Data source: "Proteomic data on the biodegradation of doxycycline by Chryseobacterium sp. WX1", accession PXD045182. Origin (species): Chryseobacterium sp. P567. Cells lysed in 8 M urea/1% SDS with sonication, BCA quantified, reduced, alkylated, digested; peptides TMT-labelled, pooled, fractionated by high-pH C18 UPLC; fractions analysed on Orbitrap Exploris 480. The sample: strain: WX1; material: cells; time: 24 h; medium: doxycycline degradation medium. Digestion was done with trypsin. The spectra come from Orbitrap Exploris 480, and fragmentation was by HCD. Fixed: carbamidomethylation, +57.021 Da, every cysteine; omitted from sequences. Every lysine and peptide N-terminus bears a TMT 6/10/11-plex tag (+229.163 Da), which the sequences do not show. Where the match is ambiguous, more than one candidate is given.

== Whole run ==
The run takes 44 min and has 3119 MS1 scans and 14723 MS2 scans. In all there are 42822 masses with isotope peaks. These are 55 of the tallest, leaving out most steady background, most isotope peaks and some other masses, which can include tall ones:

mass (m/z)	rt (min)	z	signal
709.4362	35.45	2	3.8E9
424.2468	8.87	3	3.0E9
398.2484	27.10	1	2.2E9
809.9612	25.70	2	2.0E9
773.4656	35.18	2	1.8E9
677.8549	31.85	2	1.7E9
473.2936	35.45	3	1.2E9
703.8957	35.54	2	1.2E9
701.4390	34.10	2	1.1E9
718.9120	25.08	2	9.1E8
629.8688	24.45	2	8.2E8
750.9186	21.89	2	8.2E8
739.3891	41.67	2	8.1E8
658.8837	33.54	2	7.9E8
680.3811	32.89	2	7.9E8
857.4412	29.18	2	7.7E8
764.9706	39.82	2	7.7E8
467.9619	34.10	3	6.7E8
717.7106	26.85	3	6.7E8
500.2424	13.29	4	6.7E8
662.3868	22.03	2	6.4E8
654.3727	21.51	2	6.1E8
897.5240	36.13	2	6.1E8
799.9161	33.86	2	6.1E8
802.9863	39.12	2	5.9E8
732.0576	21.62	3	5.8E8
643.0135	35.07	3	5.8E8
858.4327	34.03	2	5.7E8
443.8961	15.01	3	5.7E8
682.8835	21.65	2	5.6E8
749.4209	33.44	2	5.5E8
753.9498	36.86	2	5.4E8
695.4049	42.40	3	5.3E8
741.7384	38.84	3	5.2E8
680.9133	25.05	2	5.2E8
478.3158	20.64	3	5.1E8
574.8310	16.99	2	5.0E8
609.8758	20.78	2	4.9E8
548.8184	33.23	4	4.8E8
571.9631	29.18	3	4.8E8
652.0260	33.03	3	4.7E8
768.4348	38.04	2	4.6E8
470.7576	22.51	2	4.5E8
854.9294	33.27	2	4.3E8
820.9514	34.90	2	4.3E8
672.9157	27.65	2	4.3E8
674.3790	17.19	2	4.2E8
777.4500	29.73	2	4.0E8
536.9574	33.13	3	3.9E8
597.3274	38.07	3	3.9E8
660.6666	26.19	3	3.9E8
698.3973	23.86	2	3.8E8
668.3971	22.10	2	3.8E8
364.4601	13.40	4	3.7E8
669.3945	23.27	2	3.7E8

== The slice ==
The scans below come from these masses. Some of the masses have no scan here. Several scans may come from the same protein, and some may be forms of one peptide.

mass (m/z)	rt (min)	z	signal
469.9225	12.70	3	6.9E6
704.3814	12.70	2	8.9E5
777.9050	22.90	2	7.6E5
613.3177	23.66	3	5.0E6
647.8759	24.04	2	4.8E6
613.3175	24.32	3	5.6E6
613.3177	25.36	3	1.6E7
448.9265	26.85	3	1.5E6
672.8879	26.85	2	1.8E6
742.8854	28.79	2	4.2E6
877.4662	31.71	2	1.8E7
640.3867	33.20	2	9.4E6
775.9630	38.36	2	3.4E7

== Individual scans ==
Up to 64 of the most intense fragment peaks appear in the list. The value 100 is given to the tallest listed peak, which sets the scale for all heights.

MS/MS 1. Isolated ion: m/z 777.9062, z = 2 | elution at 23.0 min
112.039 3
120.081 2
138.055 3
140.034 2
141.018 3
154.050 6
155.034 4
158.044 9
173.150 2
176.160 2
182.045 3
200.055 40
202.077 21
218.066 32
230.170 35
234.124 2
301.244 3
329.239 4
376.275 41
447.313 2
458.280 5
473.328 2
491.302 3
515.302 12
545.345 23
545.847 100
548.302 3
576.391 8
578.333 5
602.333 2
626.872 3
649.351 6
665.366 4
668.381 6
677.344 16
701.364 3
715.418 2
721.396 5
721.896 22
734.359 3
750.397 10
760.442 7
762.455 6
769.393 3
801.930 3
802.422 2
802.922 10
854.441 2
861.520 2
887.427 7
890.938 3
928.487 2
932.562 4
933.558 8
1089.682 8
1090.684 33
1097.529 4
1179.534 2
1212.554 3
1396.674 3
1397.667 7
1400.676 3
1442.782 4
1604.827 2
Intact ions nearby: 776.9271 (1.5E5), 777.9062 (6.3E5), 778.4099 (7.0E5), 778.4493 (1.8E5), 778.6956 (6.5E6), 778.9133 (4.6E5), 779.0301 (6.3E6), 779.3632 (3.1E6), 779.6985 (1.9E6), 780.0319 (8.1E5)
Best candidate: LN(deam)NEADYEK 0.65
Assigned peaks: 230.170 [tag ion], 376.275 [y1+], 458.280 [b2+], 668.381 [y3+], 701.364 [b4+], 769.393 [p-NH3++], 854.441 [y5+], 887.427 [b6+], 1097.529 [y7+], 1179.534 [b8+], 1212.554 [y8+]

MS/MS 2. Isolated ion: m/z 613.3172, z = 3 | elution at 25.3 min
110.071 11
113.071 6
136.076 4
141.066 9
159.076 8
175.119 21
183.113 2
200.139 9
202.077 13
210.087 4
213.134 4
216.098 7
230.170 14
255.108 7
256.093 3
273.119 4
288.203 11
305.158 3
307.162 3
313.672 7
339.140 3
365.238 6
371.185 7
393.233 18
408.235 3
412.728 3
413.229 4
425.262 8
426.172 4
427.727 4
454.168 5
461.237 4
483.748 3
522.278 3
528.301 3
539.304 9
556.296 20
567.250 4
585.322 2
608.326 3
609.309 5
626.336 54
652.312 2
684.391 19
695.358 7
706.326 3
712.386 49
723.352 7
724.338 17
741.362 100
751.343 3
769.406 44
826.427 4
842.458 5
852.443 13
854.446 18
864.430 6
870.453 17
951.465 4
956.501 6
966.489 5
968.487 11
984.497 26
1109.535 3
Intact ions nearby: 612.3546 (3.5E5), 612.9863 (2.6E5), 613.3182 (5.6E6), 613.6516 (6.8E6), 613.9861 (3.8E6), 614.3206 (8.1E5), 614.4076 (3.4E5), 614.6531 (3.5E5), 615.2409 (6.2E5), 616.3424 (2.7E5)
Best candidate: YYGVGTNIN(deam)SNHLR 0.99
Assigned peaks: 110.071 [imm. H], 136.076 [imm. Y], 141.066 [int(GT-H2O)], 159.076 [int(GT)], 175.119 [y1+], 213.134 [y3++], 216.098 [int(TN)], 230.170 [tag ion], 255.108 [int(GTN-H2O)], 273.119 [int(GTN)], 288.203 [y2+], 305.158 [y5-NH3++], 313.672 [y5++], 339.140 [int(SNH)], 365.238 [a1+], 371.185 [y6++], 393.233 [b1+], 408.235 [y3-NH3+], 425.262 [y3+], 427.727 [y7++], 454.168 [int(N(deam)SNH)], 522.278 [y4-NH3+], 528.301 [a2+], 539.304 [y4+], 556.296 [b2+], 585.322 [a3+], 608.326 [y5-H2O+], 609.309 [y5-NH3+], 626.336 [y5+], 684.391 [a4+], 712.386 [b4+], 723.352 [y13++], 724.338 [y6-NH3+], 741.362 [y6+], 769.406 [b5+], 842.458 [a6+], 852.443 [b6-H2O+], 854.446 [y7+], 870.453 [b6+], 951.465 [y8-NH3+], 956.501 [a7+], 966.489 [b7-H2O+], 968.487 [y8+], 984.497 [b7+], 1109.535 [y10-NH3+]

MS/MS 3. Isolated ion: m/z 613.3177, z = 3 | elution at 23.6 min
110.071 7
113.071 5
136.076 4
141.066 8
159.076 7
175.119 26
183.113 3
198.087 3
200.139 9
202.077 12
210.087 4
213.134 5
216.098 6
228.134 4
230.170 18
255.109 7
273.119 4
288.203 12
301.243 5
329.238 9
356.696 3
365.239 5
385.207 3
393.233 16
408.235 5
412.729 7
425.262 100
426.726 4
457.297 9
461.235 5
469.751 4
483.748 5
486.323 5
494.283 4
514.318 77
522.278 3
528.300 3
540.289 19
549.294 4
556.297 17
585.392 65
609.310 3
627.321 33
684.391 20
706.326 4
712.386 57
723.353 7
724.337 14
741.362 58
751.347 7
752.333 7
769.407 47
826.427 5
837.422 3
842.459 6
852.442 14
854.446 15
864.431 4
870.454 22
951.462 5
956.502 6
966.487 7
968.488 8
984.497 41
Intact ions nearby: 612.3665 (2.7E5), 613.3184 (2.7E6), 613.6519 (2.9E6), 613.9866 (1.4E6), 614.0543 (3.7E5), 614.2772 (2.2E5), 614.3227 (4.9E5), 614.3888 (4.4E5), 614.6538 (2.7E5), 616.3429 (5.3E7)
The same precursor as scan 2, but 2 min earlier. A modification may sit on another residue here, which would move the fragments between the two sites. The peaks in common include scan 2's y1+, y2+, y3+, y3++, y6+, y7+, y8+ and y13++.
Best candidate: YYGVGTNINSN(deam)HLR 0.99
Assigned peaks: 110.071 [imm. H], 136.076 [imm. Y], 141.066 [int(GT-H2O)], 159.076 [int(GT)], 175.119 [y1+], 198.087 [int(TN-H2O)], 200.139 [int(NI-CO)], 213.134 [y3++], 216.098 [int(TN)], 228.134 [int(NI)], 230.170 [tag ion], 255.109 [int(GTN-H2O)], 273.119 [int(GTN)], 288.203 [y2+], 365.239 [a1+], 393.233 [b1+], 408.235 [y3-NH3+], 425.262 [y3+], 522.278 [y4-H2O+], 528.300 [a2+], 540.289 [y4+], 556.297 [b2+], 609.310 [y5-H2O+], 627.321 [y5+], 684.391 [a4+], 712.386 [b4+], 723.353 [y13++], 724.337 [y6-NH3+], 741.362 [y6+], 769.407 [b5+], 837.422 [y7-NH3+], 842.459 [a6+], 852.442 [b6-H2O+], 854.446 [y7+], 870.454 [b6+], 951.462 [y8-NH3+], 956.502 [a7+], 966.487 [b7-H2O+], 968.488 [y8+], 984.497 [b7+]

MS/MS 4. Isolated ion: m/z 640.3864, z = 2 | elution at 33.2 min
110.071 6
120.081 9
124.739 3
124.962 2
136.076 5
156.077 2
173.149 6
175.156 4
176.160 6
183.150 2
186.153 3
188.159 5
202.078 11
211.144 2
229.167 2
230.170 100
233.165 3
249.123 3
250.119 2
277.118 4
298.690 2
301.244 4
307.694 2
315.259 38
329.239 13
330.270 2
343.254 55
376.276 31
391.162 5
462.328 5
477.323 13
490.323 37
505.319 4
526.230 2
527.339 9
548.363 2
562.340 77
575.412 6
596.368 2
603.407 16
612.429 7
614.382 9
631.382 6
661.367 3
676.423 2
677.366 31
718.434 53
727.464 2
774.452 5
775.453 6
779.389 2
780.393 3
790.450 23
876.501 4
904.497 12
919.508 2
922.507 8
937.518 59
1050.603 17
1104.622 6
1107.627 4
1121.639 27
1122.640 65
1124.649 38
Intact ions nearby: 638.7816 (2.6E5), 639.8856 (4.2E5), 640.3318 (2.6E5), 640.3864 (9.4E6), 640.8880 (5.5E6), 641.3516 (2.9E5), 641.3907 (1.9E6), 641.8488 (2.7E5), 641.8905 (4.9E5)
Best candidate: LFIDGEK 0.50 or IFIDGEK 0.50
Assigned peaks (first sequence): 120.081 [imm. F], 230.170 [tag ion], 315.259 [a1+], 343.254 [b1+], 376.276 [y1+], 462.328 [a2+], 490.323 [b2+], 505.319 [y2+], 562.340 [y3+], 575.412 [a3+], 603.407 [b3+], 631.382 [p-H2O++], 677.366 [y4+], 718.434 [b4+], 775.453 [b5+], 790.450 [y5+], 876.501 [a6+], 904.497 [b6+], 919.508 [y6-H2O+], 937.518 [y6+]

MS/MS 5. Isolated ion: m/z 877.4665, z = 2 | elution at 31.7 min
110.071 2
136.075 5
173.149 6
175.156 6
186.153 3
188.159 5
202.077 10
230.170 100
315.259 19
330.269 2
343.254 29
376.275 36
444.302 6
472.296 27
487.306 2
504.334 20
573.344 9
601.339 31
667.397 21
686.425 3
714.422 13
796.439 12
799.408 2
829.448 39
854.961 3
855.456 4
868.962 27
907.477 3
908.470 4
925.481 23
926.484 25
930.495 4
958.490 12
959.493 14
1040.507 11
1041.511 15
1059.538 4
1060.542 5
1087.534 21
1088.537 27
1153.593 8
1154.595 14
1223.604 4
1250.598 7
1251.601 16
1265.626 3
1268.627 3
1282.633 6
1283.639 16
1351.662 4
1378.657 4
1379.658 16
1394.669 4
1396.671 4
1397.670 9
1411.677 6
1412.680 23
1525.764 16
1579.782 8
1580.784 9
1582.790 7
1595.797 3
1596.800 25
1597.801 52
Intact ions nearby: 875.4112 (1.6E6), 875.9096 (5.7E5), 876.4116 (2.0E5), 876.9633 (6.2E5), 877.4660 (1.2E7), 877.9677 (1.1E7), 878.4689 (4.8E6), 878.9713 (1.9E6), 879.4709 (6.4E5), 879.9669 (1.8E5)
Best candidate: LEELDEEYQK 0.99
Assigned peaks: 136.075 [imm. Y], 230.170 [tag ion], 315.259 [a1+], 343.254 [b1+], 376.275 [y1+], 444.302 [a2+], 472.296 [b2+], 487.306 [y2-NH3+], 504.334 [y2+], 573.344 [a3+], 601.339 [b3+], 667.397 [y3+], 686.425 [a4+], 714.422 [b4+], 796.439 [y4+], 829.448 [b5+], 907.477 [y5-H2O+], 925.481 [y5+], 926.484 [y5+ M+1], 930.495 [a6+], 958.490 [b6+], 959.493 [b6+ M+1], 1040.507 [y6+], 1059.538 [a7+], 1087.534 [b7+], 1088.537 [b7+ M+1], 1153.593 [y7+], 1250.598 [b8+], 1282.633 [y8+], 1378.657 [b9+], 1411.677 [y9+]

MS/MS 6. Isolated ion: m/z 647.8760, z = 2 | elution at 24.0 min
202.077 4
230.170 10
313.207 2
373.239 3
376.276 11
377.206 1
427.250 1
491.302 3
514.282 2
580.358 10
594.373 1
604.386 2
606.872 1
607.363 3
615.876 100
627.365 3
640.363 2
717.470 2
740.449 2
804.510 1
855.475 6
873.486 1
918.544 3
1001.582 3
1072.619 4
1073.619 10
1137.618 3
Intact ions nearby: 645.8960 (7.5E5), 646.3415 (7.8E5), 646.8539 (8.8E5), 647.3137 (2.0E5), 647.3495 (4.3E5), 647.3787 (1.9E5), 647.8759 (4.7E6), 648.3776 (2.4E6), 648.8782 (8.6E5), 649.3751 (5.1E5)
Best candidate: M(ox)NSLIDK 0.90
Assigned peaks: 230.170 [tag ion], 376.276 [y1+], 377.206 [b1+], 427.250 [b2-CH4SO+], 491.302 [y2+], 514.282 [b3-CH4SO+], 604.386 [y3+], 615.876 [p-CH4SO++], 627.365 [b4-CH4SO+], 717.470 [y4+], 740.449 [b5-CH4SO+], 855.475 [b6-CH4SO+], 918.544 [y6+]

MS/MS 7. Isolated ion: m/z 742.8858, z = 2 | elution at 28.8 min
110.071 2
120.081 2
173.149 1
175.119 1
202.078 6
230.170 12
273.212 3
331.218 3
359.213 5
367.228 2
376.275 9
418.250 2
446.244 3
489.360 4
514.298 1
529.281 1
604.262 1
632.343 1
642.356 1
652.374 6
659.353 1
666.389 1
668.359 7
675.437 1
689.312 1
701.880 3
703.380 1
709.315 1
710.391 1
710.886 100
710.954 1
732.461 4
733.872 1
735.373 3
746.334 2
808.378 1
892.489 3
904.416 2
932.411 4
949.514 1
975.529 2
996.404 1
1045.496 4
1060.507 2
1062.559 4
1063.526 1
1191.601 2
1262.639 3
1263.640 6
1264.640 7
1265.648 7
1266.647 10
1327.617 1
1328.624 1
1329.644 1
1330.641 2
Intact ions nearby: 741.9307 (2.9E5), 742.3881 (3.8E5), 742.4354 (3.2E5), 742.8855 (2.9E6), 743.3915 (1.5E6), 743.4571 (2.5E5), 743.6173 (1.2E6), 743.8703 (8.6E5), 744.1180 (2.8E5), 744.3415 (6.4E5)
Best candidate: ESM(ox)CGWLK 0.90
Assigned peaks: 230.170 [tag ion], 331.218 [a1+], 359.213 [b1+], 376.275 [y1+], 418.250 [a2+], 446.244 [b2+], 489.360 [y2+], 529.281 [b3-CH4SO+], 675.437 [y3+], 689.312 [b4-CH4SO+], 710.886 [p-CH4SO++], 732.461 [y4+], 733.872 [p-H2O++], 746.334 [b5-CH4SO+], 892.489 [y5+], 932.411 [b6-CH4SO+], 975.529 [y6-CH4SO+], 996.404 [b6+], 1045.496 [b7-CH4SO+], 1062.559 [y7-CH4SO+]

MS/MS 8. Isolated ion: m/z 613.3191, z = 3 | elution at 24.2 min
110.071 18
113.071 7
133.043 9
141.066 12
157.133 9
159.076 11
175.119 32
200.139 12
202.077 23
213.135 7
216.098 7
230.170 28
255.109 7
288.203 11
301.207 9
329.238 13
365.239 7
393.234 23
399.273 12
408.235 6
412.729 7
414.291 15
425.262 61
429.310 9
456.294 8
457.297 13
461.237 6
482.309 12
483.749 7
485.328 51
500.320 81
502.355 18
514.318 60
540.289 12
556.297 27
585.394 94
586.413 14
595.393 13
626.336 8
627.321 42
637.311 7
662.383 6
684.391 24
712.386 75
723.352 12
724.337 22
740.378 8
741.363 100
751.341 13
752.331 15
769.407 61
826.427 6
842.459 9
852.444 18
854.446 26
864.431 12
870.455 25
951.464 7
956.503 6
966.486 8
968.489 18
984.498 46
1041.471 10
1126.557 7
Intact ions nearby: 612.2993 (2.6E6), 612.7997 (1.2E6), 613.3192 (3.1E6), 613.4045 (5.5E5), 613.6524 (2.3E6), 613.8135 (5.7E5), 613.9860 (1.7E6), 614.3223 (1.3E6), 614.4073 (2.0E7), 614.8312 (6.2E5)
Same precursor as scan 3. Shared peaks include scan 3's y2+, y3+, y3++, y4+, y5+, y6+, y7+ and y8+.
Best candidate: YYGVGTNINSN(deam)HLR 0.99
Assigned peaks: 110.071 [imm. H], 141.066 [int(GT-H2O)], 159.076 [int(GT)], 175.119 [y1+], 213.135 [y3++], 216.098 [int(TN)], 230.170 [tag ion], 288.203 [y2+], 365.239 [a1+], 393.234 [b1+], 408.235 [y3-NH3+], 425.262 [y3+], 540.289 [y4+], 556.297 [b2+], 627.321 [y5+], 684.391 [a4+], 712.386 [b4+], 724.337 [y6-NH3+], 741.363 [y6+], 769.407 [b5+], 842.459 [a6+], 852.444 [b6-H2O+], 854.446 [y7+], 870.455 [b6+], 951.464 [y8-NH3+], 956.503 [a7+], 966.486 [b7-H2O+], 968.489 [y8+], 984.498 [b7+], 1126.557 [y10+]

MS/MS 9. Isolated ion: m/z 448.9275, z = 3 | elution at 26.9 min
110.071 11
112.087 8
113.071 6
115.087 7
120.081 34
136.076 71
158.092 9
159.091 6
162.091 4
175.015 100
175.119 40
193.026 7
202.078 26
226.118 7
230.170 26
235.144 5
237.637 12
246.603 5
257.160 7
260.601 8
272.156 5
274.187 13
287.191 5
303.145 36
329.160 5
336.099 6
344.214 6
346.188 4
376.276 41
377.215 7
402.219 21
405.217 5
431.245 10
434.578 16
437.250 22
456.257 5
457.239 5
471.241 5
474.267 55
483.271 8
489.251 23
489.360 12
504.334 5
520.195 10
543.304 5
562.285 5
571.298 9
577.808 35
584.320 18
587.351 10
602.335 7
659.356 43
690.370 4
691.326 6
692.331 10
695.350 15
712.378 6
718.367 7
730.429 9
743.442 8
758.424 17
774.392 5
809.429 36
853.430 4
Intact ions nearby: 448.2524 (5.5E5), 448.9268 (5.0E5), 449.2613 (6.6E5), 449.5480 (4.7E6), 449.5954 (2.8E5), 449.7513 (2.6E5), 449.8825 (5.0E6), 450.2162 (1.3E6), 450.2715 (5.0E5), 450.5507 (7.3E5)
Best candidate: GN(deam)SIGVLPTTR 0.99
Assigned peaks: 112.087 [imm. R-NH3], 158.092 [y1-NH3+], 175.119 [y1+], 230.170 [tag ion], 237.637 [y4++], 287.191 [b1+], 377.215 [y3+], 402.219 [b2+], 456.257 [y4-H2O+], 457.239 [y4-NH3+], 471.241 [b3-H2O+], 474.267 [y4+], 489.251 [b3+], 584.320 [b4-H2O+], 587.351 [y5+], 602.335 [b4+], 659.356 [b5+], 730.429 [a6+], 743.442 [y7+], 758.424 [b6+]

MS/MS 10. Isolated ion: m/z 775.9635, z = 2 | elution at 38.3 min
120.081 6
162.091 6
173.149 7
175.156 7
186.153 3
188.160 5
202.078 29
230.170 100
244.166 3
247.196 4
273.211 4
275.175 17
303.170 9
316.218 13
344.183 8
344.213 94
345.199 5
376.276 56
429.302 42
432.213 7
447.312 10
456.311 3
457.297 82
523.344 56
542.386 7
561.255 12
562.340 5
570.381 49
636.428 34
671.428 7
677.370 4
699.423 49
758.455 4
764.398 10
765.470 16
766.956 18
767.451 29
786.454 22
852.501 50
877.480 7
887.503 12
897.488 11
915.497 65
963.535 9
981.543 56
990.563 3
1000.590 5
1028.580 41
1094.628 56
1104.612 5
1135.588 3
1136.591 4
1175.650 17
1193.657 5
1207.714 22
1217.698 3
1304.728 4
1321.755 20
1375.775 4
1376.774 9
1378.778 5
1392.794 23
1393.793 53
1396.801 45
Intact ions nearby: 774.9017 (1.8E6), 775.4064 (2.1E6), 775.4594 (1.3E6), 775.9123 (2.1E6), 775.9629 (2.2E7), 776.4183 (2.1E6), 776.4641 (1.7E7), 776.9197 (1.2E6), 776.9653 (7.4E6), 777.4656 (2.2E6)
Best candidate: NIIESEIFK 0.99
Assigned peaks: 120.081 [imm. F], 230.170 [tag ion], 316.218 [a1+], 344.213 [b1+], 376.276 [y1+], 429.302 [a2+], 457.297 [b2+], 523.344 [y2+], 542.386 [a3+], 570.381 [b3+], 636.428 [y3+], 671.428 [a4+], 699.423 [b4+], 758.455 [a5+], 765.470 [y4+], 766.956 [p-H2O++], 767.451 [p-NH3++], 786.454 [b5+], 852.501 [y5+], 887.503 [a6+], 897.488 [b6-H2O+], 915.497 [b6+], 963.535 [y6-H2O+], 981.543 [y6+], 1000.590 [a7+], 1028.580 [b7+], 1094.628 [y7+], 1175.650 [b8+], 1207.714 [y8+]

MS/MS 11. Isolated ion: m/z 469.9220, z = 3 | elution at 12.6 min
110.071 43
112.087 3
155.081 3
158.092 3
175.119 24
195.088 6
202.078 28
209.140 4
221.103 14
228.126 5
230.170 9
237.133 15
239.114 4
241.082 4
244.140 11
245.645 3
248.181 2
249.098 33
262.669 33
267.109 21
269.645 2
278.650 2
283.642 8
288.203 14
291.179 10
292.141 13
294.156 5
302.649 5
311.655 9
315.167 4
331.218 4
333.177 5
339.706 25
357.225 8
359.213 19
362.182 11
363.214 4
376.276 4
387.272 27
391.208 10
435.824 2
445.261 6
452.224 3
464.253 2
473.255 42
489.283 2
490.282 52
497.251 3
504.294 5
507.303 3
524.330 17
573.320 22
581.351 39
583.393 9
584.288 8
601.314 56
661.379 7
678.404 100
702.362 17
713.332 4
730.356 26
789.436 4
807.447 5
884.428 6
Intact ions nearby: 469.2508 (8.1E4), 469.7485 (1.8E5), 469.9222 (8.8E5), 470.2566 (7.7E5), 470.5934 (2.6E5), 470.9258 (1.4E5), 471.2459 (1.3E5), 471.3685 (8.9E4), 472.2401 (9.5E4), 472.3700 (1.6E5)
Best candidate: ENQEPGHVLR 0.99
Assigned peaks: 110.071 [imm. H], 112.087 [imm. R-NH3], 155.081 [int(PG)], 158.092 [y1-NH3+], 175.119 [y1+], 195.088 [int(GH)], 209.140 [int(HV-CO)], 230.170 [tag ion], 237.133 [int(HV)], 262.669 [y4++], 288.203 [y2+], 291.179 [y5++], 292.141 [int(PGH)], 294.156 [int(GHV)], 331.218 [a1+], 339.706 [y6++], 359.213 [b1+], 387.272 [y3+], 391.208 [int(PGHV)], 445.261 [a2+], 473.255 [b2+], 504.294 [int(PGHVL)], 507.303 [y4-NH3+], 524.330 [y4+], 573.320 [a3+], 581.351 [y5+], 584.288 [b3-NH3+], 601.314 [b3+], 661.379 [y6-NH3+], 678.404 [y6+], 702.362 [a4+], 713.332 [b4-NH3+], 730.356 [b4+], 789.436 [y7-H2O+], 807.447 [y7+], 884.428 [b6+]

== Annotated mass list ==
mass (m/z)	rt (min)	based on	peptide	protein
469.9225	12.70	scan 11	ENQEPGHVLR	Homoserine dehydrogenase (A0A411DN91)
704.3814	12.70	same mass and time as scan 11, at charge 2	ENQEPGHVLR	Homoserine dehydrogenase (A0A411DN91)
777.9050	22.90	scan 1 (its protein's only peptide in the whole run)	LN(deam)NEADYEK (uncertain)	ABC transporter ATP-binding protein (A0A411DKQ8), if the peptide is right (rests on one peptide)
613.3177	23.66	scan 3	YYGVGTNINSN(deam)HLR	Hotdog fold thioesterase (A0A411DJ00)
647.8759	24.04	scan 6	M(ox)NSLIDK	Coproporphyrinogen-III oxidase (A0A0N0IXN5)
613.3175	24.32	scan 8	YYGVGTNINSN(deam)HLR	Hotdog fold thioesterase (A0A411DJ00)
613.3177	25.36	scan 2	YYGVGTNIN(deam)SNHLR	Hotdog fold thioesterase (A0A411DJ00)
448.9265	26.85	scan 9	GN(deam)SIGVLPTTR	SusC/RagA family TonB-linked outer membrane protein (A0A0N0IX52)
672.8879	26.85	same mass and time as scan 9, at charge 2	GN(deam)SIGVLPTTR	SusC/RagA family TonB-linked outer membrane protein (A0A0N0IX52)
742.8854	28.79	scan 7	ESM(ox)CGWLK	VOC family protein (A0A411DMD6)
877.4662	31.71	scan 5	LEELDEEYQK	Homoserine dehydrogenase (A0A411DN91)
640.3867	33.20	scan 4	LFIDGEK (I or L uncertain)	Hotdog fold thioesterase (A0A411DJ00)
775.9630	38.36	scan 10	NIIESEIFK	Homoserine dehydrogenase (A0A411DN91)

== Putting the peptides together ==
- Scans 2, 3, 4 and 8: 2 peptides of Hotdog fold thioesterase (EU348_03820, A0A411DJ00, Chryseobacterium indologenes). These scans cover residues 75-95 of its 142 residues.
- Scans 5, 10 and 11: 3 peptides of Homoserine dehydrogenase (EU348_11900, A0A411DN91, Chryseobacterium indologenes). These scans cover residues 144-152, 413-422 and 425-434 of its 512 residues.